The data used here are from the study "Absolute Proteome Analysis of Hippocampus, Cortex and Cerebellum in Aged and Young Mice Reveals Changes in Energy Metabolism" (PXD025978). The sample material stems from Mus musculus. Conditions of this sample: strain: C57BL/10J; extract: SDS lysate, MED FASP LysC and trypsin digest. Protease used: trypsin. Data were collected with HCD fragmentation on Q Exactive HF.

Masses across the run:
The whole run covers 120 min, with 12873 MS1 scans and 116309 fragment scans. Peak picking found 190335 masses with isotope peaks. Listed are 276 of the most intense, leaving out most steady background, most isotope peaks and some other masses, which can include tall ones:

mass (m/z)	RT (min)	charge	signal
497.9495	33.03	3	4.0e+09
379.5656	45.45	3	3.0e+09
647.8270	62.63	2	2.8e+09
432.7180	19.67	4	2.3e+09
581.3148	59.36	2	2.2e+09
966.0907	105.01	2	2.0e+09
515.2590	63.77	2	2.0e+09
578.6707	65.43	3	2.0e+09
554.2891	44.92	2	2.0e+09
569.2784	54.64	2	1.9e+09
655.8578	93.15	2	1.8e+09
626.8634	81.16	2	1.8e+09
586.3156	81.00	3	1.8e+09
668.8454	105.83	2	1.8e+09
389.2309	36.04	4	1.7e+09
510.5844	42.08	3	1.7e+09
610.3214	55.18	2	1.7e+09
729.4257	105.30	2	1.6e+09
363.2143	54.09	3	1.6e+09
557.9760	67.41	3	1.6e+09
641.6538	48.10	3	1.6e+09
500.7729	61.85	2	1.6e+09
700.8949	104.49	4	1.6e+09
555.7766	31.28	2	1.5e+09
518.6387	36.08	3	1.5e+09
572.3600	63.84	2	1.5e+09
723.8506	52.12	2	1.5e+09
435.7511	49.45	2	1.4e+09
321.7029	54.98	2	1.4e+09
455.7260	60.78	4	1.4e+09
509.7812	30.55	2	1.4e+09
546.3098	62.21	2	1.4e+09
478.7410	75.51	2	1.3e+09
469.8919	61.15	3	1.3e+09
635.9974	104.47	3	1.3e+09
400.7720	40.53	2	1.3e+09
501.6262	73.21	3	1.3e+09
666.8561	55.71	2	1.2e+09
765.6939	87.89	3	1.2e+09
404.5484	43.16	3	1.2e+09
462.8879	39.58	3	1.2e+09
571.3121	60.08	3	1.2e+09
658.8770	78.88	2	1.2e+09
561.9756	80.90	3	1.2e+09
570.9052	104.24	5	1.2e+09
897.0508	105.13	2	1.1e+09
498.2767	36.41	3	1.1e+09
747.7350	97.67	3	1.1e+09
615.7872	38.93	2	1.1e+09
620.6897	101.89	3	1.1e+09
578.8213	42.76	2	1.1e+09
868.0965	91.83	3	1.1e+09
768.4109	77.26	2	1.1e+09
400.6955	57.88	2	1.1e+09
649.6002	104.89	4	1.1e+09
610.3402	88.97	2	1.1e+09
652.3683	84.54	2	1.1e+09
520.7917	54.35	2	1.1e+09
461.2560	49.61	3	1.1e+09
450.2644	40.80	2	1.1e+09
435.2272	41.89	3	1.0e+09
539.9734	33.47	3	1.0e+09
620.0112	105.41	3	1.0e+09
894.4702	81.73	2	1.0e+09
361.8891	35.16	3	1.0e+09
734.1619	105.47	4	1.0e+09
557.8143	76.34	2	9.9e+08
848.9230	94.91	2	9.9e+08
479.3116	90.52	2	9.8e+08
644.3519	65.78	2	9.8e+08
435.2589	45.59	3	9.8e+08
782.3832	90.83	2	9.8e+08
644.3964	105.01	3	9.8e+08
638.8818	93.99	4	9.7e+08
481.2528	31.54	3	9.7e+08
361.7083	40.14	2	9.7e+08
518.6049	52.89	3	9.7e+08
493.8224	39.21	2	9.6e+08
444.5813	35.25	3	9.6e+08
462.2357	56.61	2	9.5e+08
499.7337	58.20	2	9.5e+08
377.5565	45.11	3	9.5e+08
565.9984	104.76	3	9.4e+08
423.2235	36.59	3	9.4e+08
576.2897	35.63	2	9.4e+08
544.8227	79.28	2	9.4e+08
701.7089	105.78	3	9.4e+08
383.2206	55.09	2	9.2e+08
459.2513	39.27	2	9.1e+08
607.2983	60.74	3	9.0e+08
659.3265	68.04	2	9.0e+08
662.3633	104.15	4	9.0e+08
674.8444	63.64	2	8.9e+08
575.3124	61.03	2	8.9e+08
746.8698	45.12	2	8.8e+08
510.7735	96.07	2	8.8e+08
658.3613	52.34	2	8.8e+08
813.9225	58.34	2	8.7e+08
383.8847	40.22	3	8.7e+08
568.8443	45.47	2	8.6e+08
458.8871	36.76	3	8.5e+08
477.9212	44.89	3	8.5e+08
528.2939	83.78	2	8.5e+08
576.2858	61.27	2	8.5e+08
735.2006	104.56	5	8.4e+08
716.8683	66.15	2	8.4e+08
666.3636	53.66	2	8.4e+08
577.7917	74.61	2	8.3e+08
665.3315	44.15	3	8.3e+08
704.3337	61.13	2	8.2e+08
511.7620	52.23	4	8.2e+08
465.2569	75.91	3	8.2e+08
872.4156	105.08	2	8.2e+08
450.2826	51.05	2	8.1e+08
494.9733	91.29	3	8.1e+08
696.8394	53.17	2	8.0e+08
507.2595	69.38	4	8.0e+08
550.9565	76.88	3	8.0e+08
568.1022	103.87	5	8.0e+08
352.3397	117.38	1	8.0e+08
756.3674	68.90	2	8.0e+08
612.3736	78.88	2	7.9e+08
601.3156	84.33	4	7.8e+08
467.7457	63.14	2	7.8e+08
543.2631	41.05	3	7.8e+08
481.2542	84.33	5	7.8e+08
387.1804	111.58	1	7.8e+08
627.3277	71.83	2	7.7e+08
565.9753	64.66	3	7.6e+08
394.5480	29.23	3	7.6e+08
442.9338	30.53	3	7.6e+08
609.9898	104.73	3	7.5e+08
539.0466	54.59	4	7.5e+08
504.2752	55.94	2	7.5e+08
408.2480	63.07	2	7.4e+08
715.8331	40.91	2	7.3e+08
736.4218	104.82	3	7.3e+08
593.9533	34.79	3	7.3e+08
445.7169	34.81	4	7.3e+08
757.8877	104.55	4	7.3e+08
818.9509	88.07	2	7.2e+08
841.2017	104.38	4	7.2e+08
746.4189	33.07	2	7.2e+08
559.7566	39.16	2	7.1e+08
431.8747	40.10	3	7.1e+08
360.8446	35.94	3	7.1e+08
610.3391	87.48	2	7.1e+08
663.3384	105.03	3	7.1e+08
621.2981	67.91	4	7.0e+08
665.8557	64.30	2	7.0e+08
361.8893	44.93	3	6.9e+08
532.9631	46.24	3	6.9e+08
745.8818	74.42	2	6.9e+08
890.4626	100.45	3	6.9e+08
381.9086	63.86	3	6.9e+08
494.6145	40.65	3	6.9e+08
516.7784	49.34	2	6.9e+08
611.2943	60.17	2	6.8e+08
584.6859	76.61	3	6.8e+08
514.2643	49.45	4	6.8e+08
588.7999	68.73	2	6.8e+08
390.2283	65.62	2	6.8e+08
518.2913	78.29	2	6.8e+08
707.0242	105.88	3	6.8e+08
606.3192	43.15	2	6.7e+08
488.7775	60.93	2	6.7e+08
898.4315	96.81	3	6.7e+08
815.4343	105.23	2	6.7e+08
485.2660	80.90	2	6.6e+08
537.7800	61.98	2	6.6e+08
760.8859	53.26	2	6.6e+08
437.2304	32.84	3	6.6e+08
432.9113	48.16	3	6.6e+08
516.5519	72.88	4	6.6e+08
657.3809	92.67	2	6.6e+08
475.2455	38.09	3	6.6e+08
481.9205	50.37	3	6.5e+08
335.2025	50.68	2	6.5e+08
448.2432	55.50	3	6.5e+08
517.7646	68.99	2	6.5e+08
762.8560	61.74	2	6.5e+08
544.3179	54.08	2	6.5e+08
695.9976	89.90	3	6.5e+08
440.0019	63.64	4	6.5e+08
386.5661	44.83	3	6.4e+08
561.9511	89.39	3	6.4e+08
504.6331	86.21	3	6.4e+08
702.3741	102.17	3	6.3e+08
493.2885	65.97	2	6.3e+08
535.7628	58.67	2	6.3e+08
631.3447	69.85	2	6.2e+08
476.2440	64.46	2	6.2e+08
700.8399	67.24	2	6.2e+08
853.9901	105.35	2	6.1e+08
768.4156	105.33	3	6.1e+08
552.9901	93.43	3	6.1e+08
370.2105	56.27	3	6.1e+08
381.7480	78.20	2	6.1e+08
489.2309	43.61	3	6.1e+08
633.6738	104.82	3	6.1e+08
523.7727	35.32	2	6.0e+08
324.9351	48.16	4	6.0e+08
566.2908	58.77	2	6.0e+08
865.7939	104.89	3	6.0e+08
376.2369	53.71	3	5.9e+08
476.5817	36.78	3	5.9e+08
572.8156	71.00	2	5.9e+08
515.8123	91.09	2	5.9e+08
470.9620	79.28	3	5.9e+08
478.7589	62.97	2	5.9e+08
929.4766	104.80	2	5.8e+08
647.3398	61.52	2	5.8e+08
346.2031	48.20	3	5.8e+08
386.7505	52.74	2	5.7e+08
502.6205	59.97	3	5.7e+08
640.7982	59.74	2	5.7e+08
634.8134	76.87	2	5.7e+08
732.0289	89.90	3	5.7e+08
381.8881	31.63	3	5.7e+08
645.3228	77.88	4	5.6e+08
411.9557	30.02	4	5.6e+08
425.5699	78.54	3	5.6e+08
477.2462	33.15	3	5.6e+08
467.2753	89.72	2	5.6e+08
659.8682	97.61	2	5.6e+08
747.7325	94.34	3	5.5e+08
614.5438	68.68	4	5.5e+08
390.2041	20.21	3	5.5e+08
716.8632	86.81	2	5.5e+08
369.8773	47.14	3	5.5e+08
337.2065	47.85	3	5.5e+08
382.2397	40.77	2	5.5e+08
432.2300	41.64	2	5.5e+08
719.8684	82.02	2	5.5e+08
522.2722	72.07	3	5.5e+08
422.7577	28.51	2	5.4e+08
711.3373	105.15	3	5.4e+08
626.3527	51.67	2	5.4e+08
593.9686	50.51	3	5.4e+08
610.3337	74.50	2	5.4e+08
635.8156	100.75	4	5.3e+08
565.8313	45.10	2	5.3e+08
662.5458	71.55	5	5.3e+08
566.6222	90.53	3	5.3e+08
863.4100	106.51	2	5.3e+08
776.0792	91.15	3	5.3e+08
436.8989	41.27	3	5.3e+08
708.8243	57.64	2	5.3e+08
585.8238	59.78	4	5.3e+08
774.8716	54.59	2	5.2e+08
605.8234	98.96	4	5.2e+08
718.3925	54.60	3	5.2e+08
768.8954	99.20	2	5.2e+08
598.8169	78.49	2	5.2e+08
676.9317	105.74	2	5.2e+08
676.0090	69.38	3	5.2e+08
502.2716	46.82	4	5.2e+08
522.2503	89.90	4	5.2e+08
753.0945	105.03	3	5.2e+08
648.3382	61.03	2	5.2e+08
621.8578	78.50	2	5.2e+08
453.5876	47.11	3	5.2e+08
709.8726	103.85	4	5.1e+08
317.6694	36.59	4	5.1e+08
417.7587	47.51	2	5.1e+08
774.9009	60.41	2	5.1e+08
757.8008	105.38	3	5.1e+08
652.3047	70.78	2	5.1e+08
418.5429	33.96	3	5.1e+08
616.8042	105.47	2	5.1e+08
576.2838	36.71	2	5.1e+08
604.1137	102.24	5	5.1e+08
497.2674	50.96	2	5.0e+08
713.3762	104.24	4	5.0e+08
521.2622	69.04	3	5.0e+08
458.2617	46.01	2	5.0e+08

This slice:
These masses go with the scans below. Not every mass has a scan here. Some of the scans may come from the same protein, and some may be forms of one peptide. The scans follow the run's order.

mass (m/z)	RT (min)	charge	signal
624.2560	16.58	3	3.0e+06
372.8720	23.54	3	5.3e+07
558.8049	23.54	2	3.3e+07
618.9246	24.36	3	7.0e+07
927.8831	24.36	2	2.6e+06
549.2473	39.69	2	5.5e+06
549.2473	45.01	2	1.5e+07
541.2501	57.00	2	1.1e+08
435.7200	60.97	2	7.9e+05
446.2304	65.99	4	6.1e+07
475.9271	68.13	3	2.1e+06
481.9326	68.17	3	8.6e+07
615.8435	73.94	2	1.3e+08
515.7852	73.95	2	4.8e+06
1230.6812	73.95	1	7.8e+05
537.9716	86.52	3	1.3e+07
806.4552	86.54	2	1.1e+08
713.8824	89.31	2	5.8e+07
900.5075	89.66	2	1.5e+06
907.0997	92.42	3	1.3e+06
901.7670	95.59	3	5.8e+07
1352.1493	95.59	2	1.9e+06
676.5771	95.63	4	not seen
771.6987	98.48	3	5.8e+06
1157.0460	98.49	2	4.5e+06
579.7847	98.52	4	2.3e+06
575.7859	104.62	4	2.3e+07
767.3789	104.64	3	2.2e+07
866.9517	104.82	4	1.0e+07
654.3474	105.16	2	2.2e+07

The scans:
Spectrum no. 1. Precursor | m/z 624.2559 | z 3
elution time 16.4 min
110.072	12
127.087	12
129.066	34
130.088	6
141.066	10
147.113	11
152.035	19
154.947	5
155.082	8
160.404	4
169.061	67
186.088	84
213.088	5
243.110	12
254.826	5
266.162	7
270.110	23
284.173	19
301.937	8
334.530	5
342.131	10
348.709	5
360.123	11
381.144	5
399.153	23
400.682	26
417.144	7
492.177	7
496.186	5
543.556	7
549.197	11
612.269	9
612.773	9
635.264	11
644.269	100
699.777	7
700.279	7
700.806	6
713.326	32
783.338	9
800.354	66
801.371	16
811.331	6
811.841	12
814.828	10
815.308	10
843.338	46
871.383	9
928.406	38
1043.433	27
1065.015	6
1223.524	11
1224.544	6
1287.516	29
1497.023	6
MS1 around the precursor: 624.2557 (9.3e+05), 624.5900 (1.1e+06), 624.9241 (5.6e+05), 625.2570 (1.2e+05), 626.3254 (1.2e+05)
What each peak is:
147.113 → y1
284.173 → y2
713.326 → y6
800.354 → y7
400.682 → y7++
871.383 → y8
928.406 → y9
1043.433 → y10
1287.516 → y12
644.269 → y12++
814.828 → y15++
543.556 → y15+++
843.338 → y16++
186.088 → b2
243.110 → b3
130.088 → y1-NH3
266.162 → y2-H2O
783.338 → y7-NH3
1223.524 → y12-CH4SO
612.269 → y12-CH4SO++
635.264 → y12-H2O++
699.777 → y13-H2O++
700.279 → y13-NH3++
169.061 → b2-NH3
127.087 → int. GP-CO
129.066 → int. GA
155.082 → int. GP
213.088 → int. PD
270.110 → int. GPD
342.131 → int. PDE
360.123 → int. PM(+15.99)D
399.153 → int. GPDE
417.144 → int. PM(+15.99)DG
110.072 → imm(H)
612.773 → y12-CH4SO++ isotope
Matches: {"GQGPDEPM(+15.99)DGASGENEHK": "firm, 99%"}
From: Inositol 1,4,5-trisphosphate-gated calcium channel ITPR1 (Itpr1, P11881)

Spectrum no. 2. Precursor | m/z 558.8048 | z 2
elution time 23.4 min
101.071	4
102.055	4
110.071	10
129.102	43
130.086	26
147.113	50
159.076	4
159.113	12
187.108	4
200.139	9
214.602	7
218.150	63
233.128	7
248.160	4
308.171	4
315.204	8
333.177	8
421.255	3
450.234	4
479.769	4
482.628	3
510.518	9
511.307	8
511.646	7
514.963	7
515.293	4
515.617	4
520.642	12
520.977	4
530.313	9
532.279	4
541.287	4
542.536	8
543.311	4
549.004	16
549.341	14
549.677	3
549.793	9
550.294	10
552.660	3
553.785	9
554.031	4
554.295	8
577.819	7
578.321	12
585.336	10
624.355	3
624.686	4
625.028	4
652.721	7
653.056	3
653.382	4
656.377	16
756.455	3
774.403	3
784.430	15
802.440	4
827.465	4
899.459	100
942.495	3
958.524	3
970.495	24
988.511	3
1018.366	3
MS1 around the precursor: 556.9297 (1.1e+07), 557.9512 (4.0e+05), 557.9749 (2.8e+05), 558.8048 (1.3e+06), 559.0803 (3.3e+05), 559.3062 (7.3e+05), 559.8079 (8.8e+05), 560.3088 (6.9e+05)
What each peak is:
147.113 → y1
218.150 → y2
333.177 → y3
532.279 → y5
774.403 → y7
515.293 → y9++
187.108 → b2
585.336 → b5
656.377 → b6
784.430 → b7
899.459 → b8
450.234 → b8++
970.495 → b9
129.102 → y1-H2O
130.086 → y1-NH3
200.139 → y2-H2O
159.113 → a2
549.793 → prec-H2O++
550.294 → prec-NH3++
101.071 → imm(Q)
102.055 → imm(E)
Matches: {"SVRELAQDAK": "firm, 99%"}
From: Inositol 1,4,5-trisphosphate-gated calcium channel ITPR1 (Itpr1, P11881)

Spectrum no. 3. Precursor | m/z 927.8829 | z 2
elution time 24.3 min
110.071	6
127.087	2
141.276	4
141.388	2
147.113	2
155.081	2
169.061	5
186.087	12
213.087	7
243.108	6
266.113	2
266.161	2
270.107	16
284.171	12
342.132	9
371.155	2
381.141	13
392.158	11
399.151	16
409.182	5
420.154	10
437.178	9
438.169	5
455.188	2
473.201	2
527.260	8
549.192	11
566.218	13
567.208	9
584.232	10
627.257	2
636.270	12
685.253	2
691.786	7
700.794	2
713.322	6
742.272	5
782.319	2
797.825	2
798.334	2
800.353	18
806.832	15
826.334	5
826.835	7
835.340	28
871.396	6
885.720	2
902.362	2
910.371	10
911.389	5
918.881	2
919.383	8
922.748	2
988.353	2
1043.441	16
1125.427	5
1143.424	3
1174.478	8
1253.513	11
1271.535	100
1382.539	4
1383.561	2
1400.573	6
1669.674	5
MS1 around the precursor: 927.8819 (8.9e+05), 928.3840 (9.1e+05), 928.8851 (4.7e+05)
Compared with scan 1, this peptide measures about 15.99 Da lighter. Recurring here: scan 1's b2, b3, y1, y2, y6, y7, y8 and y10. Moved by the same mass, divided by the ion's charge: that scan's y12 to 1271.535, y12++ to 636.270, y15++ to 806.832, y16++ to 835.340.
What each peak is:
147.113 → y1
284.171 → y2
527.260 → y4
713.322 → y6
800.353 → y7
871.396 → y8
1043.441 → y10
1174.478 → y11
1271.535 → y12
636.270 → y12++
1400.573 → y13
700.794 → y13++
806.832 → y15++
1669.674 → y16
835.340 → y16++
186.087 → b2
243.108 → b3
455.188 → b5
584.232 → b6
266.161 → y2-H2O
911.389 → y9-NH3
1253.513 → y12-H2O
627.257 → y12-H2O++
1383.561 → y13-NH3
691.786 → y13-H2O++
797.825 → y15-H2O++
826.334 → y16-H2O++
826.835 → y16-NH3++
169.061 → b2-NH3
437.178 → b5-H2O
566.218 → b6-H2O
567.208 → b6-NH3
1125.427 → b12-NH3
918.881 → prec-H2O++
127.087 → int. GP-CO
155.081 → int. GP
213.087 → int. PD
270.107 → int. GPD
342.132 → int. PDE
399.151 → int. GPDE
685.253 → int. PDEPMD
110.071 → imm(H)
798.334 → y15-H2O++ isotope
Matches: {"GQGPDEPMDGASGENEHK": "firm, 99%"}
From: Inositol 1,4,5-trisphosphate-gated calcium channel ITPR1 (Itpr1, P11881)

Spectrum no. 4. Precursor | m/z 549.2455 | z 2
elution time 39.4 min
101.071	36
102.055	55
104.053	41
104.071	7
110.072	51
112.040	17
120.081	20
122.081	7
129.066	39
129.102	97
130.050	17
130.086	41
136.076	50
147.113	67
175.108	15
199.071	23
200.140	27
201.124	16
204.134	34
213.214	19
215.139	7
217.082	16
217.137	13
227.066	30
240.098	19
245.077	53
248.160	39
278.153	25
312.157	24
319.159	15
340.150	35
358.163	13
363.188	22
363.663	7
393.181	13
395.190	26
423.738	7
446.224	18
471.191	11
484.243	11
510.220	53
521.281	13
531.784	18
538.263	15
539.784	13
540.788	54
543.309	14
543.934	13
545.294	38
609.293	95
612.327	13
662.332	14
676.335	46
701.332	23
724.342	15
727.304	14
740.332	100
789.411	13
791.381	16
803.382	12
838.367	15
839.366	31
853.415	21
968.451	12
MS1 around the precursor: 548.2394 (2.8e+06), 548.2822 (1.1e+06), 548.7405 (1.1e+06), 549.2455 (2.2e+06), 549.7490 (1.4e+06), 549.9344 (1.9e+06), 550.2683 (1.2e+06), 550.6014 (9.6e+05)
What each peak is:
147.113 → y1
248.160 → y2
363.188 → y3
510.220 → y4
609.293 → y5
740.332 → y6
853.415 → y7
968.451 → y8
245.077 → b2
358.163 → b3
129.102 → y1-H2O
130.086 → y1-NH3
446.224 → y4-CH4SO
545.294 → y5-CH4SO
676.335 → y6-CH4SO
227.066 → b2-H2O
340.150 → b3-H2O
471.191 → b4-H2O
102.055 → a1
217.082 → a2
104.053 → imm(M)
Matches: {"EDIMVM(+15.99)DTK": "firm, 99%"}
From: Inositol 1,4,5-trisphosphate-gated calcium channel ITPR1 (Itpr1, P11881)

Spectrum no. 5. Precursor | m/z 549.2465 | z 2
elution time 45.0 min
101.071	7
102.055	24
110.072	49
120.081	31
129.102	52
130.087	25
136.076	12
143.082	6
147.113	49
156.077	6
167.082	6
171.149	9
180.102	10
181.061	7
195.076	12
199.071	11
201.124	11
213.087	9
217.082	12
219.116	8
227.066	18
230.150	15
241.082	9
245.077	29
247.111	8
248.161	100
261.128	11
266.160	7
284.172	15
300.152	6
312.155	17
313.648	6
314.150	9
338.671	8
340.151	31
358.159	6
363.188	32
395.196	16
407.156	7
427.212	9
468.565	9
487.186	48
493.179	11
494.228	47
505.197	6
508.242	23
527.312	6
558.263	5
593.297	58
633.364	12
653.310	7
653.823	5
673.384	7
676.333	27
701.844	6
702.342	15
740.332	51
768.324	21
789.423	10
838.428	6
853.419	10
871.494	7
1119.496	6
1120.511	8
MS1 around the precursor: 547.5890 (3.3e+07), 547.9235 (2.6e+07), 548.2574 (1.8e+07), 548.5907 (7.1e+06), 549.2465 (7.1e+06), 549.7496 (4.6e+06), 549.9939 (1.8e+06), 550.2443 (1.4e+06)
The same precursor as scan 4, but 6 min later. A modification may sit on another residue here, which would move the fragments between the two sites. Recurring here: that scan's b2, b3, y1, y2, y3, y6 and y7.
What each peak is:
147.113 → y1
248.161 → y2
363.188 → y3
494.228 → y4
593.297 → y5
740.332 → y6
853.419 → y7
427.212 → y7++
245.077 → b2
358.159 → b3
505.197 → b4
129.102 → y1-H2O
130.087 → y1-NH3
230.150 → y2-H2O
676.333 → y6-CH4SO
789.423 → y7-CH4SO
227.066 → b2-H2O
340.151 → b3-H2O
487.186 → b4-H2O
102.055 → a1
217.082 → a2
219.116 → int. M(+15.99)V-CO
247.111 → int. M(+15.99)V
261.128 → int. IM(+15.99)
493.179 → int. M(+15.99)VMD
Matches: {"EDIM(+15.99)VMDTK": "firm, 99%"}
From: Inositol 1,4,5-trisphosphate-gated calcium channel ITPR1 (Itpr1, P11881)

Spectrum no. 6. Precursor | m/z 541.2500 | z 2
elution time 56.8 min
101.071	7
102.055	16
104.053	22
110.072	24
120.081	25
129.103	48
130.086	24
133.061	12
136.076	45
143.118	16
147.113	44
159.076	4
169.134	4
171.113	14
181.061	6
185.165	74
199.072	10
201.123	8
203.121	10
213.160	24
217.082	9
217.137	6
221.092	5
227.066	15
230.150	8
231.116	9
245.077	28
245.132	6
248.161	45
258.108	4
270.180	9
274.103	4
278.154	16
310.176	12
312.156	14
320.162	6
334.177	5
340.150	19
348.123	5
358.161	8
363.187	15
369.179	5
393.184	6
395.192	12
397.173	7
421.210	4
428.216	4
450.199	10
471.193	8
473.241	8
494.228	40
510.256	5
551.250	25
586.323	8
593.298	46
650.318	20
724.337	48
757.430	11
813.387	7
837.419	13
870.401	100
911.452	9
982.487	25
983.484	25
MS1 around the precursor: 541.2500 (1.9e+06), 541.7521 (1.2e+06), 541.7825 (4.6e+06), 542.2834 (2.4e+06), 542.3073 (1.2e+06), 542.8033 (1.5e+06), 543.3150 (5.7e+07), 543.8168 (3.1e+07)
Compared with scan 4, the neutral mass is about 15.99 Da lighter. The peaks in common include that scan's b2, b3, y1, y2 and y3. Shifted by that mass: that scan's y4 to 494.228, y5 to 593.298, y6 to 724.337, y7 to 837.419.
What each peak is:
147.113 → y1
248.161 → y2
363.187 → y3
494.228 → y4
593.298 → y5
724.337 → y6
837.419 → y7
245.077 → b2
358.161 → b3
129.103 → y1-H2O
130.086 → y1-NH3
230.150 → y2-H2O
227.066 → b2-H2O
340.150 → b3-H2O
471.193 → b4-H2O
102.055 → a1
217.082 → a2
348.123 → int. MDT
104.053 → imm(M)
Matches: {"EDIMVMDTK": "firm, 99%"}
From: Inositol 1,4,5-trisphosphate-gated calcium channel ITPR1 (Itpr1, P11881)
Looks chimeric with: VLGYVTGDMK (2+), giving b2 213.160, b3 270.180, y2 278.154, y4 450.199, y5 551.250, y6 650.318, y8 870.401, y9 983.484

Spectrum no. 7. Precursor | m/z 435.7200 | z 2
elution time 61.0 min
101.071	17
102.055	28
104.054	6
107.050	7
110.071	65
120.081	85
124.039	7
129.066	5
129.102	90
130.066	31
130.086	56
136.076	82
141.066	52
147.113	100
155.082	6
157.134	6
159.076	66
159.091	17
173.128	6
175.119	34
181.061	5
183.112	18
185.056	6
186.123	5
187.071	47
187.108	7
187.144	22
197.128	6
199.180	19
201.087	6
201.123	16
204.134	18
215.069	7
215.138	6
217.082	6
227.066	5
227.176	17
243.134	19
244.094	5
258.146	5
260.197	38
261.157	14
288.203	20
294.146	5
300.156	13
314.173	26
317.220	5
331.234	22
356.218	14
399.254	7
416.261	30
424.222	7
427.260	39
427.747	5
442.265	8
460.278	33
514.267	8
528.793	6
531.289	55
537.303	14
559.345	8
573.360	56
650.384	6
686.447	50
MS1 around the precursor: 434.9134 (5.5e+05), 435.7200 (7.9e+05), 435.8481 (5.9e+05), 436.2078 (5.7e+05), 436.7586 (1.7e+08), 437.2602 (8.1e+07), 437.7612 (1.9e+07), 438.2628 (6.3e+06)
What each peak is:
175.119 → y1
288.203 → y2
416.261 → y3
531.289 → y4
227.066 → b2
314.173 → y5-NH3++
101.071 → imm(Q)
Matches: {"(-17.03)-QDLDQLR": "fair, 75%"}
From: Inositol 1,4,5-trisphosphate-gated calcium channel ITPR1 (Itpr1, P11881), if the peptide is right

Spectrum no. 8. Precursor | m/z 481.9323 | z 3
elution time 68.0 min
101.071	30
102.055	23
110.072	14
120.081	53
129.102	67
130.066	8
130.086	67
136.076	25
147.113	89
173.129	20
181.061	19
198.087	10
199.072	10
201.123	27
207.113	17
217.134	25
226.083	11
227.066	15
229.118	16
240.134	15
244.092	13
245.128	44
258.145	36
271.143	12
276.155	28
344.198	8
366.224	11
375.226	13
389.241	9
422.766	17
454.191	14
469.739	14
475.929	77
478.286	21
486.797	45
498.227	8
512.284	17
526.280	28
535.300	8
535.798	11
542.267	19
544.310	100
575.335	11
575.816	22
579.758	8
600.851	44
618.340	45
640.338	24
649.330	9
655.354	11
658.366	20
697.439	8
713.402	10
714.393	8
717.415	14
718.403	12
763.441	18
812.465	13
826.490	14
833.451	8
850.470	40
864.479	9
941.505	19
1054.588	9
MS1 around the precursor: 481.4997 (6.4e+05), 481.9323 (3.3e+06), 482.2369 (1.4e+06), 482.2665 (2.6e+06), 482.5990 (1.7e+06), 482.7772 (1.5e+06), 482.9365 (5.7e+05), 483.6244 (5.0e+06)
What each peak is:
147.113 → y1
276.155 → y2
375.226 → y3
575.335 → y5
366.224 → y6++
422.766 → y7++
486.797 → y8++
544.310 → y9++
600.851 → y10++
658.366 → y11++
244.092 → b2
129.102 → y1-H2O
130.086 → y1-NH3
258.145 → y2-H2O
130.066 → y2-NH3++
478.286 → y8-NH3++
535.300 → y9-H2O++
535.798 → y9-NH3++
226.083 → b2-H2O
227.066 → b2-NH3
454.191 → b4-H2O
469.739 → b8-H2O++
526.280 → b9-H2O++
575.816 → b10-H2O++
640.338 → b11-H2O++
101.071 → a1
475.929 → prec-H2O+++
173.129 → int. SI-CO
201.123 → int. SI
229.118 → int. DL
102.055 → imm(E)
Matches: {"QDLDQLRSIVEK": "firm, 99%"}
From: Inositol 1,4,5-trisphosphate-gated calcium channel ITPR1 (Itpr1, P11881)

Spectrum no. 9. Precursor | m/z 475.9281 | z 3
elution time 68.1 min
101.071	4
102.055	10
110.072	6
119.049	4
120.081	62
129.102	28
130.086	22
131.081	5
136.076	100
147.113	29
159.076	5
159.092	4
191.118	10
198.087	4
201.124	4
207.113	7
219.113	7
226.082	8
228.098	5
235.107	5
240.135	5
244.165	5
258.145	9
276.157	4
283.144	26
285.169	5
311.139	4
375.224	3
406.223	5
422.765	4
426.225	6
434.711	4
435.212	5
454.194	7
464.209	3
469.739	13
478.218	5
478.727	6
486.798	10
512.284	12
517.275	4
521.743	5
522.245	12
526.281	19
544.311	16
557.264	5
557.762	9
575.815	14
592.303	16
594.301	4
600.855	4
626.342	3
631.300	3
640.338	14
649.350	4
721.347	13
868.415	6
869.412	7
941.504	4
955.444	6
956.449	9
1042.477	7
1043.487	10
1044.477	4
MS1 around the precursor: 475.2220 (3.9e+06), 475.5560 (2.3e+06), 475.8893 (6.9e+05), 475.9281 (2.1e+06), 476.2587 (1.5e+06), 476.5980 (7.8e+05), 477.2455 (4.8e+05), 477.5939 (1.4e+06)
Compared with scan 8, the neutral mass is about 18.01 Da lighter. The peaks in common include scan 8's y1, y2, y3, y7++, y8++, y9++ and y10++. Shifted by that mass, divided by the ion's charge: scan 8's b2 to 226.082, y11++ to 649.350.
What each peak is:
147.113 → y1
276.157 → y2
375.224 → y3
422.765 → y7++
486.798 → y8++
544.311 → y9++
600.855 → y10++
649.350 → y11++
226.082 → b2
454.194 → b4
426.225 → b7++
469.739 → b8++
526.281 → b9++
575.815 → b10++
640.338 → b11++
129.102 → y1-H2O
130.086 → y1-NH3
258.145 → y2-H2O
517.275 → b9-H2O++
101.071 → a1
198.087 → a2
102.055 → imm(E)
Matches: {"QD(-18.01)LDQLRSIVEK": "good, 90%"}
From: Inositol 1,4,5-trisphosphate-gated calcium channel ITPR1 (Itpr1, P11881)

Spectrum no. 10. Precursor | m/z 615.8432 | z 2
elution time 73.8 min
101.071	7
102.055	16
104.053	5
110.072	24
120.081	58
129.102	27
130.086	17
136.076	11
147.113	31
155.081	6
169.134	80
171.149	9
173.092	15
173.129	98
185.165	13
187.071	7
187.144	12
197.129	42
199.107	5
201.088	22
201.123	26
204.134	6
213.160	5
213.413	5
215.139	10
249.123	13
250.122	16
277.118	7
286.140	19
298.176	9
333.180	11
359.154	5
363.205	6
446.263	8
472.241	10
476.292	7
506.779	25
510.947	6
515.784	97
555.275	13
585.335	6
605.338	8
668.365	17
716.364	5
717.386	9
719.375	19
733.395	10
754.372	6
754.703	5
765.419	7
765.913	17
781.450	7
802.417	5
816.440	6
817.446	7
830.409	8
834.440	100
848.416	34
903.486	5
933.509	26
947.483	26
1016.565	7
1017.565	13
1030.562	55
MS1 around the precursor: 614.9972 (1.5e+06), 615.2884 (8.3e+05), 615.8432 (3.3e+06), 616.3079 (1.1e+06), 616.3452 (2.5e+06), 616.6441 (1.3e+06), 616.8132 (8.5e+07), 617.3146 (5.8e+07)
What each peak is:
147.113 → y1
250.122 → y2
363.205 → y3
476.292 → y4
605.338 → y5
733.395 → y6
834.440 → y7
933.509 → y8
1030.562 → y9
515.784 → y9++
201.123 → b2
298.176 → b3
129.102 → y1-H2O
130.086 → y1-NH3
716.364 → y6-NH3
506.779 → y9-H2O++
173.129 → a2
169.134 → int. PV-CO
197.129 → int. PV
359.154 → int. TQE
472.241 → int. TQEL
555.275 → int. PVTQE
668.365 → int. PVTQEL
101.071 → imm(Q)
102.055 → imm(E)
Matches: {"SIPVTQELICK": "firm, 99%"}
From: Inositol 1,4,5-trisphosphate-gated calcium channel ITPR1 (Itpr1, P11881)
Looks chimeric with: ADVVESWIGEK (2+), giving b2 187.071, b3 286.140, y4 446.263, y6 719.375, y7 848.416, y8 947.483

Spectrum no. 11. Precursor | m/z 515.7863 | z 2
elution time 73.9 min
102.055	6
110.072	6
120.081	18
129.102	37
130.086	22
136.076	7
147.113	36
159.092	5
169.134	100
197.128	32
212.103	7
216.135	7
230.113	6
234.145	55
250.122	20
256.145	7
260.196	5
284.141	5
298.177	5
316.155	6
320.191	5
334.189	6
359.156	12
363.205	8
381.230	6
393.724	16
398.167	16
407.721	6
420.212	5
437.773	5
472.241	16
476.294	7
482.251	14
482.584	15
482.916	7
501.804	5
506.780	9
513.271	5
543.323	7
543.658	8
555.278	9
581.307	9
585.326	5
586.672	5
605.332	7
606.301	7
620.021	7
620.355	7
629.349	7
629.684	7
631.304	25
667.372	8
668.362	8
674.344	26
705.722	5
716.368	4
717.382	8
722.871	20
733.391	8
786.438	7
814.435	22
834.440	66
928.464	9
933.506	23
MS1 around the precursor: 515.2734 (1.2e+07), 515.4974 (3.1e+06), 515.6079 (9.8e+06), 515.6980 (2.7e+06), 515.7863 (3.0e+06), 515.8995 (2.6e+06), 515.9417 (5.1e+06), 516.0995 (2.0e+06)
Against scan 10, this peptide measures about 200.11 Da lighter. The two peak together, so the shorter may have broken off the longer in the ion source. Shared peaks include that scan's y1, y2, y3, y4, y5, y6, y7 and y8.
What each peak is:
147.113 → y1
250.122 → y2
363.205 → y3
476.294 → y4
605.332 → y5
733.391 → y6
834.440 → y7
933.506 → y8
197.128 → b2
298.177 → b3
555.278 → b5
668.362 → b6
129.102 → y1-H2O
130.086 → y1-NH3
716.368 → y6-NH3
169.134 → a2
506.780 → prec-H2O++
212.103 → int. TQ-H2O
230.113 → int. TQ
359.156 → int. TQE
472.241 → int. TQEL
102.055 → imm(E)
Matches: {"PVTQELICK": "firm, 99%"}
From: Inositol 1,4,5-trisphosphate-gated calcium channel ITPR1 (Itpr1, P11881) (or a close relative)

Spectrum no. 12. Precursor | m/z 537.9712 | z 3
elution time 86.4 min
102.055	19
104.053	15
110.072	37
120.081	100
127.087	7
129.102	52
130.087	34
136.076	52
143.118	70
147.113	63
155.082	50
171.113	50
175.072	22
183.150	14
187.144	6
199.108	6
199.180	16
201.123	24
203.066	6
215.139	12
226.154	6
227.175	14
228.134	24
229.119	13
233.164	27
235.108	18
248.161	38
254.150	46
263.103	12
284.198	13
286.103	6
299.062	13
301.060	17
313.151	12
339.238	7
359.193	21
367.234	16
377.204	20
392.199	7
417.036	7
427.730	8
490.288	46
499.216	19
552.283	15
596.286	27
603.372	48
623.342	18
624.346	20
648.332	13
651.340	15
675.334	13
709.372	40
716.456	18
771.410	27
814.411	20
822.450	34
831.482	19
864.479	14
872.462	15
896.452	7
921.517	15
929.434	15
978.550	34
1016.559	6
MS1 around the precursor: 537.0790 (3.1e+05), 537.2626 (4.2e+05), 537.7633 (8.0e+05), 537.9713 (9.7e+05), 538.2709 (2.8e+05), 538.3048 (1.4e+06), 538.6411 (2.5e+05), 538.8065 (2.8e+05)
What each peak is:
147.113 → y1
248.161 → y2
377.204 → y3
490.288 → y4
603.372 → y5
716.456 → y6
831.482 → y7
1016.559 → y9
171.113 → b2
284.198 → b3
896.452 → b9
129.102 → y1-H2O
130.087 → y1-NH3
359.193 → y3-H2O
143.118 → a2
313.151 → int. NPT
499.216 → int. PTNAD
102.055 → imm(E)
Matches: {"AVLNPTNADILIETK": "firm, 99%"}
From: Inositol 1,4,5-trisphosphate-gated calcium channel ITPR1 (Itpr1, P11881)

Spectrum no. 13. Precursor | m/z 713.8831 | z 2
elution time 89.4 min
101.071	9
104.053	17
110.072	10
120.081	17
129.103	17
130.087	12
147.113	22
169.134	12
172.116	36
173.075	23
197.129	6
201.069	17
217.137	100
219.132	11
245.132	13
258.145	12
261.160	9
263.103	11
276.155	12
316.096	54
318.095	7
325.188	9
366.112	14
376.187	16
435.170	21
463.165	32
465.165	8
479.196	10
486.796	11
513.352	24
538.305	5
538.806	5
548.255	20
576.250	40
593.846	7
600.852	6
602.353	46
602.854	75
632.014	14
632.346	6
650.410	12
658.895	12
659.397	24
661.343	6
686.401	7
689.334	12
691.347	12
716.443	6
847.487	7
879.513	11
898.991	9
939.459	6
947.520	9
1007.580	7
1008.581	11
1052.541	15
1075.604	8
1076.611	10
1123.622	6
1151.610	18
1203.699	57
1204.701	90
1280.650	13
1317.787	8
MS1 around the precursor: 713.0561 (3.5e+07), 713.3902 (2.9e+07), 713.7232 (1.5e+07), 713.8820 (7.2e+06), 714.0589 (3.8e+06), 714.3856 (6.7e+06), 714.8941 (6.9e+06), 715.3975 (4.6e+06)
Compared with scan 8, this peptide measures about 17.02 Da lighter. Shared peaks include that scan's y1, y2, y8++ and y10++.
What each peak is:
147.113 → y1
276.155 → y2
486.796 → y8++
600.852 → y10++
939.459 → b8
1052.541 → b9
1151.610 → b10
1280.650 → b11
129.103 → y1-H2O
130.087 → y1-NH3
258.145 → y2-H2O
101.071 → imm(Q)
Matches: {"(-17.03)-QDLDQLRSIVEK": "good, 90%"}
From: Inositol 1,4,5-trisphosphate-gated calcium channel ITPR1 (Itpr1, P11881)
Looks chimeric with: MIPCDFLIPVQTQHPIRK (3+), giving b2 245.132, y4 513.352, y5 650.410, y7 879.513, y8 1007.580, y10 1203.699

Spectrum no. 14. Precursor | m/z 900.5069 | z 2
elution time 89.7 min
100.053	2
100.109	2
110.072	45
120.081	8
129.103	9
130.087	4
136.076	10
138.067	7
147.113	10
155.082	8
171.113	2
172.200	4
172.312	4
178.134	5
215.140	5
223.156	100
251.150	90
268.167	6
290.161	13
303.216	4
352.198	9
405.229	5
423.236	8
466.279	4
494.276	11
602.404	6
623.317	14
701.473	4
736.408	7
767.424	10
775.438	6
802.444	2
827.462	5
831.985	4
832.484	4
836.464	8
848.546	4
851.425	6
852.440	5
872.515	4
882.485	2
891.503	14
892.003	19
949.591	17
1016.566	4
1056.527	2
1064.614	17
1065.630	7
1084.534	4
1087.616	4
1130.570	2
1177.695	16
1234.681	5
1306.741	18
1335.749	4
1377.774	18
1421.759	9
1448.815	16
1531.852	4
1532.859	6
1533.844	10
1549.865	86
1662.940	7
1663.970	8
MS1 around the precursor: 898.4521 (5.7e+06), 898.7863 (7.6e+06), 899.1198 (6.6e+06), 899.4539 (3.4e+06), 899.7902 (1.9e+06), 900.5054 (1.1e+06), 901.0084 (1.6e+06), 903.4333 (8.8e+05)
What each peak is:
147.113 → y1
303.216 → y2
602.404 → y5
701.473 → y6
848.546 → y7
949.591 → y8
1064.614 → y9
1177.695 → y10
1306.741 → y11
1377.774 → y12
1448.815 → y13
1549.865 → y14
775.438 → y14++
1662.940 → y15
831.985 → y15++
251.150 → b2
352.198 → b3
423.236 → b4
494.276 → b5
623.317 → b6
736.408 → b7
851.425 → b8
827.462 → b15++
129.103 → y1-H2O
130.087 → y1-NH3
1531.852 → y14-H2O
1532.859 → y14-NH3
405.229 → b4-H2O
223.156 → a2
466.279 → a5
891.503 → prec-H2O++
892.003 → prec-NH3++
215.140 → int. IT
110.072 → imm(H)
120.081 → imm(F)
832.484 → y15++ isotope
Matches: {"HITAAEIDTFVSLVRK": "firm, 99%"}
From: Inositol 1,4,5-trisphosphate-gated calcium channel ITPR1 (Itpr1, P11881)

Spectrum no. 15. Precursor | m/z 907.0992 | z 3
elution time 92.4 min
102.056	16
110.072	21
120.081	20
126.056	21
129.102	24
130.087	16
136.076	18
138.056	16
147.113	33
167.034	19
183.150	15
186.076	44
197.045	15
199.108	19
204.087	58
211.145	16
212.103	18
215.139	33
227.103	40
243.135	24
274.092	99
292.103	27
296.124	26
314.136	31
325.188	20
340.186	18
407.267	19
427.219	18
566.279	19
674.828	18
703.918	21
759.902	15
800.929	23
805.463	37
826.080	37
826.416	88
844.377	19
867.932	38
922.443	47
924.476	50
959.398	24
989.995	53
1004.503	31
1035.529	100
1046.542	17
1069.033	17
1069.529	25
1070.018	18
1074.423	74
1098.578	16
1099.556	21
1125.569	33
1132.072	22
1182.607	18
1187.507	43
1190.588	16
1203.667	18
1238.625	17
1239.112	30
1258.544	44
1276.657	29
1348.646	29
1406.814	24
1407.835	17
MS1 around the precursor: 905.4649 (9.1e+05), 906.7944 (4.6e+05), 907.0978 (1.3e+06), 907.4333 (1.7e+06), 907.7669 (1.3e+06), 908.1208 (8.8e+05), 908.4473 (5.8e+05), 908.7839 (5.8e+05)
What each peak is:
147.113 → y1
566.279 → y6
844.377 → y8
959.398 → y9
1074.423 → y10
1187.507 → y11
1258.544 → y12
922.443 → b7
1035.529 → b8
1348.646 → b11
674.828 → b11++
129.102 → y1-H2O
130.087 → y1-NH3
296.124 → int. PSE-H2O
314.136 → int. PSE
340.186 → int. EIP
427.219 → int. SEIP
102.056 → imm(E)
136.076 → imm(Y)
Matches: {"YARLW(+15.99)SEIPSEIAIDDYDSSGTSK": "speculative, 35%"}
From: Inositol 1,4,5-trisphosphate-gated calcium channel ITPR1 (Itpr1, P11881), if the peptide is right

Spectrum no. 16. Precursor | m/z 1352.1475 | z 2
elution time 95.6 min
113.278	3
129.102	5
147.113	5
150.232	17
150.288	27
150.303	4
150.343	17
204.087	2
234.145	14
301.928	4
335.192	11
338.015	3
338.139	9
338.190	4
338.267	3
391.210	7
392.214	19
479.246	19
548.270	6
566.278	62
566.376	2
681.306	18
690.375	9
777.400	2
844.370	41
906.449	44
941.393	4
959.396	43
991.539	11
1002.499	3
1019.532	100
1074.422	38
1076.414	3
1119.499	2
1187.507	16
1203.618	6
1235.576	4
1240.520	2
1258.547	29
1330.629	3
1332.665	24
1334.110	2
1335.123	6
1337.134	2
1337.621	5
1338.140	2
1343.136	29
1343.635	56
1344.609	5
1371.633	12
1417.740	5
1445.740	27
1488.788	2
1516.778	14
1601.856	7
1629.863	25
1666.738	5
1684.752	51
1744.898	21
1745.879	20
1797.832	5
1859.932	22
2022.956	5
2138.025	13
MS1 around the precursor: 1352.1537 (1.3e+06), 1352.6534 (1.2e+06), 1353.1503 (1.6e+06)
What each peak is:
147.113 → y1
234.145 → y2
335.192 → y3
392.214 → y4
479.246 → y5
566.278 → y6
681.306 → y7
844.370 → y8
959.396 → y9
1074.422 → y10
1187.507 → y11
1258.547 → y12
1371.633 → y13
1684.752 → y16
1797.832 → y17
391.210 → b3
690.375 → b5
777.400 → b6
906.449 → b7
1019.532 → b8
1203.618 → b10
1332.665 → b11
1445.740 → b12
1516.778 → b13
1629.863 → b14
1744.898 → b15
1859.932 → b16
2138.025 → b18
1235.576 → b22++
129.102 → y1-H2O
548.270 → y6-H2O
941.393 → y9-H2O
1666.738 → y16-H2O
1002.499 → b8-NH3
991.539 → a8
1417.740 → a12
1488.788 → a13
1343.136 → prec-H2O++
1343.635 → prec-NH3++
Matches: {"YARLWSEIPSEIAIDDYDSSGTSK": "firm, 99%"}
From: Inositol 1,4,5-trisphosphate-gated calcium channel ITPR1 (Itpr1, P11881)

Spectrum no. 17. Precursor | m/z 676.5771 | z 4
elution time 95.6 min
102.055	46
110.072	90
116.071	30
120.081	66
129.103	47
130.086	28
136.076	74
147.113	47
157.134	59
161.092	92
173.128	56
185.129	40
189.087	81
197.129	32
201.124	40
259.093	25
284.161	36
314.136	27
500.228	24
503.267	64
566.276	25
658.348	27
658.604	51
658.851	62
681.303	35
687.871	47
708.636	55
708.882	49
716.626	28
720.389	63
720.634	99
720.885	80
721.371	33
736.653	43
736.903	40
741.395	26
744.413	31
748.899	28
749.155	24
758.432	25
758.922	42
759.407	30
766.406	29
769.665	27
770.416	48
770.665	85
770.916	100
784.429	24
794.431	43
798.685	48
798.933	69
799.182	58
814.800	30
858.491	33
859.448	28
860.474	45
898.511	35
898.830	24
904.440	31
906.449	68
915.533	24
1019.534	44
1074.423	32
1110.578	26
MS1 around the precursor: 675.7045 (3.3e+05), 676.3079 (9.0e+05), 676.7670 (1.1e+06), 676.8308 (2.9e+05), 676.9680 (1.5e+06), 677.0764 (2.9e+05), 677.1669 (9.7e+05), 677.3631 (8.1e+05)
Same neutral mass as scan 16, at another charge and at about the same time. Recurring here: scan 16's b7, b8, y1, y6, y7 and y10.
What each peak is:
147.113 → y1
566.276 → y6
681.303 → y7
1074.423 → y10
906.449 → b7
1019.534 → b8
129.103 → y1-H2O
130.086 → y1-NH3
102.055 → imm(E)
136.076 → imm(Y)
Matches: {"YARLWSEIPSEIAIDDYDSSGTSK": "good, 90%"}
From: Inositol 1,4,5-trisphosphate-gated calcium channel ITPR1 (Itpr1, P11881)

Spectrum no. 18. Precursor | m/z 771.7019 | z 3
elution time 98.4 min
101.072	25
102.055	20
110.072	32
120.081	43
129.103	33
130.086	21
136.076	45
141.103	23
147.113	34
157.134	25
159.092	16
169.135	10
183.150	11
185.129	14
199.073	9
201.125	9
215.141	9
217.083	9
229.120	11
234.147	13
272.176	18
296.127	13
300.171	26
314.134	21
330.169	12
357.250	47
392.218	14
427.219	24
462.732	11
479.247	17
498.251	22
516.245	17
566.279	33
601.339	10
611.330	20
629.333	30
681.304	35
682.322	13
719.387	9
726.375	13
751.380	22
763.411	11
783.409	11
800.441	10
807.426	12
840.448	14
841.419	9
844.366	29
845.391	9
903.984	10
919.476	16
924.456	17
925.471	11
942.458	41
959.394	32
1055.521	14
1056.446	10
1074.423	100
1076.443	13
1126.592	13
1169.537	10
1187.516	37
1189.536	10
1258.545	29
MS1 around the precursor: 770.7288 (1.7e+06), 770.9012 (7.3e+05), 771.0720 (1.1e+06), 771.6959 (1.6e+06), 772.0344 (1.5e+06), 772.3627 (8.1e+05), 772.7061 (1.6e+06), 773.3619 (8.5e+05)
Against scan 17, the neutral mass is about 390.20 Da lighter. The peaks in common include scan 17's y1, y6, y7 and y10. Moved by the same mass: that scan's b7 to 516.245 (b4 here), b8 to 629.333 (b5 here).
What each peak is:
147.113 → y1
234.147 → y2
392.218 → y4
479.247 → y5
566.279 → y6
681.304 → y7
844.366 → y8
959.394 → y9
1074.423 → y10
1187.516 → y11
1258.545 → y12
300.171 → b2
516.245 → b4
629.333 → b5
726.375 → b6
942.458 → b8
1126.592 → b10
129.103 → y1-H2O
130.086 → y1-NH3
159.092 → y3-H2O++
611.330 → b5-H2O
924.456 → b8-H2O
272.176 → a2
601.339 → a5
157.134 → int. IA-CO
185.129 → int. IA
199.073 → int. SE-H2O
201.125 → int. ID-CO
217.083 → int. SE
229.120 → int. ID
296.127 → int. PSE-H2O
314.134 → int. PSE
330.169 → int. SEI
427.219 → int. SEIP
102.055 → imm(E)
136.076 → imm(Y)
Matches: {"LWSEIPSEIAIDDYDSSGTSK": "firm, 99%"}
From: Inositol 1,4,5-trisphosphate-gated calcium channel ITPR1 (Itpr1, P11881)

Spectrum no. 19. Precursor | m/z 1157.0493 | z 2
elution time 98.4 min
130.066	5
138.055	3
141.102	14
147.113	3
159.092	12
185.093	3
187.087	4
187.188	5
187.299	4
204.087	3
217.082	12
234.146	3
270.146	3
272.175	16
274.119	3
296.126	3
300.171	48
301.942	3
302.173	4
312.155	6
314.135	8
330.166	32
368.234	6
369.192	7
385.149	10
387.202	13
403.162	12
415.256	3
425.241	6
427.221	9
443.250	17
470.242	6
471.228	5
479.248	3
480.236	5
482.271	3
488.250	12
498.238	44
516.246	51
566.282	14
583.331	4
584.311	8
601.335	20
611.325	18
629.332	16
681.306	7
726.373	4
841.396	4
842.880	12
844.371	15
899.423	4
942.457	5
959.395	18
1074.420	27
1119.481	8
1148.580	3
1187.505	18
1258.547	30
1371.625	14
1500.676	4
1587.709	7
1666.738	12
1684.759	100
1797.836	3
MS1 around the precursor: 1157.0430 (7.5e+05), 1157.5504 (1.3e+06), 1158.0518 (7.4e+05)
Same neutral mass as scan 18, at another charge and at about the same time. Shared peaks include that scan's y5, y6, y7, y8, y9, y10, y11 and y12.
What each peak is:
147.113 → y1
234.146 → y2
479.248 → y5
566.282 → y6
681.306 → y7
844.371 → y8
959.395 → y9
1074.420 → y10
1187.505 → y11
1258.547 → y12
1371.625 → y13
1500.676 → y14
1587.709 → y15
1684.759 → y16
842.880 → y16++
1797.836 → y17
899.423 → y17++
300.171 → b2
387.202 → b3
516.246 → b4
629.332 → b5
726.373 → b6
942.457 → b8
1666.738 → y16-H2O
369.192 → b3-H2O
498.238 → b4-H2O
611.325 → b5-H2O
272.175 → a2
488.250 → a4
601.335 → a5
185.093 → int. PS
217.082 → int. SE
274.119 → int. WS
296.126 → int. PSE-H2O
312.155 → int. SEI-H2O
314.135 → int. PSE
330.166 → int. SEI
385.149 → int. WSE-H2O
403.162 → int. WSE
427.221 → int. SEIP
159.092 → imm(W)
Matches: {"LWSEIPSEIAIDDYDSSGTSK": "firm, 99%"}
From: Inositol 1,4,5-trisphosphate-gated calcium channel ITPR1 (Itpr1, P11881)

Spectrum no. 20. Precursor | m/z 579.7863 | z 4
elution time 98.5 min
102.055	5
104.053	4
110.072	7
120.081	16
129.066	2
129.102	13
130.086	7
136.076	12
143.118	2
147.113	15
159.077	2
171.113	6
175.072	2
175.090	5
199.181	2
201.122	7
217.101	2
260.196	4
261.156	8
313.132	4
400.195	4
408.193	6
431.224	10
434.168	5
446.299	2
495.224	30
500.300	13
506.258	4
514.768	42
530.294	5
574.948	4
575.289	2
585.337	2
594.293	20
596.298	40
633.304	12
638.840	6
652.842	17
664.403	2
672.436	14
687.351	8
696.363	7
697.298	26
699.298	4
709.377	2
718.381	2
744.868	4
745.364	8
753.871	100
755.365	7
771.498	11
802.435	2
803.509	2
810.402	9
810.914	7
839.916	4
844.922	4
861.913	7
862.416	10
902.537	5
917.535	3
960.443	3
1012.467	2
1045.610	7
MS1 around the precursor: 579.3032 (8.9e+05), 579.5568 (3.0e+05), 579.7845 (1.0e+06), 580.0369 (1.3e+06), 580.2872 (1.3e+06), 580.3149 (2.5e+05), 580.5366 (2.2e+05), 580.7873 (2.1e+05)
What each peak is:
147.113 → y1
261.156 → y2
408.193 → y3
495.224 → y4
594.293 → y5
697.298 → y6
400.195 → b3
514.768 → b8++
596.298 → b9++
652.842 → b10++
696.363 → b11++
753.871 → b12++
861.913 → b14++
574.948 → b14+++
129.102 → y1-H2O
130.086 → y1-NH3
431.224 → y4-CH4SO
530.294 → y5-CH4SO
633.304 → y6-CH4SO
506.258 → b8-NH3++
687.351 → b11-H2O++
744.868 → b12-H2O++
745.364 → b12-NH3++
201.122 → int. LS
217.101 → int. LC
102.055 → imm(E)
104.053 → imm(M)
120.081 → imm(F)
136.076 → imm(Y)
862.416 → b14++ isotope
Matches: {"NREPRFLDYLSDLCVSM(+15.99)NK": "firm, 99%"}
From: Inositol 1,4,5-trisphosphate-gated calcium channel ITPR1 (Itpr1, P11881)

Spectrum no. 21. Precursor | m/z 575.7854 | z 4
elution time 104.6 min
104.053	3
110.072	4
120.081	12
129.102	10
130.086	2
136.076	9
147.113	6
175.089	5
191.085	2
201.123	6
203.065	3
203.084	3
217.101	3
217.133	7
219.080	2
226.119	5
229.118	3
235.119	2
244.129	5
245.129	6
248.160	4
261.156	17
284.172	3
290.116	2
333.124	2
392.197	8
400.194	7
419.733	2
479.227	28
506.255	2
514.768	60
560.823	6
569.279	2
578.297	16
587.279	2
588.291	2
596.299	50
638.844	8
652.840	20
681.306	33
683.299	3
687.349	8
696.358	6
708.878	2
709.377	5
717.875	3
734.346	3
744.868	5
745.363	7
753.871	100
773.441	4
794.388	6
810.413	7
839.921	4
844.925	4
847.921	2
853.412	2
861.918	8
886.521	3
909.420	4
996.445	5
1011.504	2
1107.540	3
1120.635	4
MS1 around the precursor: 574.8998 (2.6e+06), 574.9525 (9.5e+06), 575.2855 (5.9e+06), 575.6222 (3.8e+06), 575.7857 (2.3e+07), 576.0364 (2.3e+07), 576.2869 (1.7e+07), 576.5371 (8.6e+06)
Against scan 20, this peptide measures about 16.00 Da lighter. Recurring here: scan 20's b8++, b9++, b10++, b11++, b12++, b14++, y1 and y2. Shifted by that mass: scan 20's y3 to 392.197, y4 to 479.227, y5 to 578.297, y6 to 681.306.
What each peak is:
147.113 → y1
261.156 → y2
392.197 → y3
479.227 → y4
578.297 → y5
681.306 → y6
794.388 → y7
909.420 → y8
996.445 → y9
400.194 → b3
514.768 → b8++
596.299 → b9++
652.840 → b10++
696.358 → b11++
753.871 → b12++
810.413 → b13++
861.918 → b14++
129.102 → y1-H2O
130.086 → y1-NH3
244.129 → y2-NH3
1011.504 → b8-NH3
506.255 → b8-NH3++
687.349 → b11-H2O++
744.868 → b12-H2O++
745.363 → b12-NH3++
853.412 → b14-NH3++
175.089 → int. CV-CO
191.085 → int. SM-CO
201.123 → int. LS
203.065 → int. SD
203.084 → int. CV
217.101 → int. LC
219.080 → int. SM
229.118 → int. LD
290.116 → int. CVS
333.124 → int. SMN
104.053 → imm(M)
120.081 → imm(F)
136.076 → imm(Y)
Matches: {"NREPRFLDYLSDLCVSMNK": "firm, 99%"}
From: Inositol 1,4,5-trisphosphate-gated calcium channel ITPR1 (Itpr1, P11881)

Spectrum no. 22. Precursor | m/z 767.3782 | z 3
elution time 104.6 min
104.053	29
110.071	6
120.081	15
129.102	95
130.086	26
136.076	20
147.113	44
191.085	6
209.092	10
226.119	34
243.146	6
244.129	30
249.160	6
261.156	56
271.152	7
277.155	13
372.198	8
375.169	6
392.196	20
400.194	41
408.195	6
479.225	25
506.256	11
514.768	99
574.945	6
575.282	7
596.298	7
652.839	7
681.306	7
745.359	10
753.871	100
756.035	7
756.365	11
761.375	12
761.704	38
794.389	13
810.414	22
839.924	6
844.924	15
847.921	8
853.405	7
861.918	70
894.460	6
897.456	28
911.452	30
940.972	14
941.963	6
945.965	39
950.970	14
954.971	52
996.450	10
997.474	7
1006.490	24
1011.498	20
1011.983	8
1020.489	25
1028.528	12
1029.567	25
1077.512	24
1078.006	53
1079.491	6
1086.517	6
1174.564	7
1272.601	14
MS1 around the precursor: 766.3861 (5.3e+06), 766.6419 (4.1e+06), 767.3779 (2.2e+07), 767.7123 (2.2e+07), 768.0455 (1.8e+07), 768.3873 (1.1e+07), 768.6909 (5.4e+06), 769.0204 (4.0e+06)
Same neutral mass as scan 21, at another charge and at about the same time. Recurring here: that scan's b14++, y1, y2, y3, y4, y6, y7 and y9.
What each peak is:
147.113 → y1
261.156 → y2
392.196 → y3
479.225 → y4
681.306 → y6
794.389 → y7
996.450 → y9
1272.601 → y11
950.970 → y16++
271.152 → b2
400.194 → b3
1028.528 → b8
514.768 → b8++
596.298 → b9++
652.839 → b10++
753.871 → b12++
810.414 → b13++
861.918 → b14++
911.452 → b15++
954.971 → b16++
1020.489 → b17++
1077.512 → b18++
129.102 → y1-H2O
130.086 → y1-NH3
243.146 → y2-H2O
244.129 → y2-NH3
375.169 → y3-NH3
941.963 → y16-H2O++
1006.490 → y17-H2O++
1011.498 → b8-NH3
506.256 → b8-NH3++
1174.564 → b9-NH3
745.359 → b12-NH3++
853.405 → b14-NH3++
945.965 → b16-H2O++
1011.983 → b17-NH3++
372.198 → a3
761.375 → prec-H2O+++
761.704 → prec-NH3+++
249.160 → int. YL-CO
277.155 → int. YL
104.053 → imm(M)
120.081 → imm(F)
136.076 → imm(Y)
1078.006 → b18++ isotope
Matches: {"NREPRFLDYLSDLCVSMNK": "firm, 98%"}
From: Inositol 1,4,5-trisphosphate-gated calcium channel ITPR1 (Itpr1, P11881)

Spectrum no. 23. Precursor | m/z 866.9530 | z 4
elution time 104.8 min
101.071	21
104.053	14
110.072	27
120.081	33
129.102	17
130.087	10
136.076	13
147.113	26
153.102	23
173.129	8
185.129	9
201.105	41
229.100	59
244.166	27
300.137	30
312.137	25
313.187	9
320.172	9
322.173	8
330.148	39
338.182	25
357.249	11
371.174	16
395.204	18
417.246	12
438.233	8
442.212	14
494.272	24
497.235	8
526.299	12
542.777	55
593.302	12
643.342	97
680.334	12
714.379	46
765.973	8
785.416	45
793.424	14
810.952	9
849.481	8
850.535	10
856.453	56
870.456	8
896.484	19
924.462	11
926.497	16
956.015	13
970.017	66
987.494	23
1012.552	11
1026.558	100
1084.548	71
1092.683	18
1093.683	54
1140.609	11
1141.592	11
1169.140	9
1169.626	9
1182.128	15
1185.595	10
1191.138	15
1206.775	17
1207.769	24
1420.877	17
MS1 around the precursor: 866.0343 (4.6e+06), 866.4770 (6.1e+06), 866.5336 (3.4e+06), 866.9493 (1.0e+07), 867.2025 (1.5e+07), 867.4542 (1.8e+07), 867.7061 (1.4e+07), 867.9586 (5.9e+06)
What each peak is:
147.113 → y1
417.246 → y4
643.342 → y6
322.173 → y6++
714.379 → y7
785.416 → y8
856.453 → y9
987.494 → y10
1084.548 → y11
542.777 → y11++
1185.595 → y12
593.302 → y12++
338.182 → b3
395.204 → b4
494.272 → b5
680.334 → b7
793.424 → b8
924.462 → b9
810.952 → b15++
896.484 → b18++
970.017 → b19++
1026.558 → b20++
1140.609 → b22++
1191.138 → b23++
870.456 → b25+++
129.102 → y1-H2O
130.087 → y1-NH3
320.172 → b3-H2O
1182.128 → b23-H2O++
173.129 → a2
201.105 → int. PM-CO
229.100 → int. PM
300.137 → int. PMA
312.137 → int. PMT-H2O
330.148 → int. PMT
371.174 → int. PMAA
442.212 → int. PMAAA
497.235 → int. PEGNV
101.071 → imm(Q)
104.053 → imm(M)
110.072 → imm(H)
120.081 → imm(F)
Matches: {"SIHGVGELMTQVVLRGGGFLPMTPMAAAPEGNVK": "firm, 99%"}
From: Inositol 1,4,5-trisphosphate-gated calcium channel ITPR1 (Itpr1, P11881)

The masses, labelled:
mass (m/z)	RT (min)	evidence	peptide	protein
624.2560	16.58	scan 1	GQGPDEPM(+15.99)DGASGENEHK	Itpr1
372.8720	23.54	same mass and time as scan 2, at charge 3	SVRELAQDAK	Itpr1
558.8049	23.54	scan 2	SVRELAQDAK	Itpr1
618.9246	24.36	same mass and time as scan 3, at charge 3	GQGPDEPMDGASGENEHK	Itpr1
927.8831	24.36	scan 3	GQGPDEPMDGASGENEHK	Itpr1
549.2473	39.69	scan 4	EDIMVM(+15.99)DTK	Itpr1
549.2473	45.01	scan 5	EDIM(+15.99)VMDTK	Itpr1
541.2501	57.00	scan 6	EDIMVMDTK	Itpr1
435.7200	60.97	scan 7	(-17.03)-QDLDQLR (uncertain)	Itpr1, if the peptide is right
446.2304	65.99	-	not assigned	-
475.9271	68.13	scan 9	QD(-18.01)LDQLRSIVEK	Itpr1
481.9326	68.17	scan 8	QDLDQLRSIVEK	Itpr1
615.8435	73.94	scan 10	SIPVTQELICK	Itpr1
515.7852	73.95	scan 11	PVTQELICK	Itpr1 (or a close relative)
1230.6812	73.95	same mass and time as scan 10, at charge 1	SIPVTQELICK	Itpr1
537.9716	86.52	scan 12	AVLNPTNADILIETK	Itpr1
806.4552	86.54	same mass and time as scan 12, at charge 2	AVLNPTNADILIETK	Itpr1
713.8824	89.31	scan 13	(-17.03)-QDLDQLRSIVEK	Itpr1
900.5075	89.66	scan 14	HITAAEIDTFVSLVRK	Itpr1
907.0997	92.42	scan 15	YARLW(+15.99)SEIPSEIAIDDYDSSGTSK (only a guess)	Itpr1, if the peptide is right
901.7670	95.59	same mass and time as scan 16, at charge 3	YARLWSEIPSEIAIDDYDSSGTSK	Itpr1
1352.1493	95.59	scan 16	YARLWSEIPSEIAIDDYDSSGTSK	Itpr1
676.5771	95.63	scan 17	YARLWSEIPSEIAIDDYDSSGTSK	Itpr1
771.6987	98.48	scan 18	LWSEIPSEIAIDDYDSSGTSK	Itpr1
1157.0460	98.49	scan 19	LWSEIPSEIAIDDYDSSGTSK	Itpr1
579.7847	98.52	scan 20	NREPRFLDYLSDLCVSM(+15.99)NK	Itpr1
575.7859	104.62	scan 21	NREPRFLDYLSDLCVSMNK	Itpr1
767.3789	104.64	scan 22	NREPRFLDYLSDLCVSMNK	Itpr1
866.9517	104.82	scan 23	SIHGVGELMTQVVLRGGGFLPMTPMAAAPEGNVK	Itpr1
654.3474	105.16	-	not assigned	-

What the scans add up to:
- Scans 1, 2, 3, 4, 5, 6, 8, 9, 10, 11, 12, 13, 14, 16, 17, 18, 19, 20, 21, 22 and 23: 12 peptides of Inositol 1,4,5-trisphosphate-gated calcium channel ITPR1 (Itpr1, P11881). These scans cover residues 609-669, 711-720, 803-826, 923-956, 963-971, 1117-1128 and 1136-1153 of its 2749 residues. 1 of the peptides could also come from a close relative. Scans 7 and 15 may belong here too.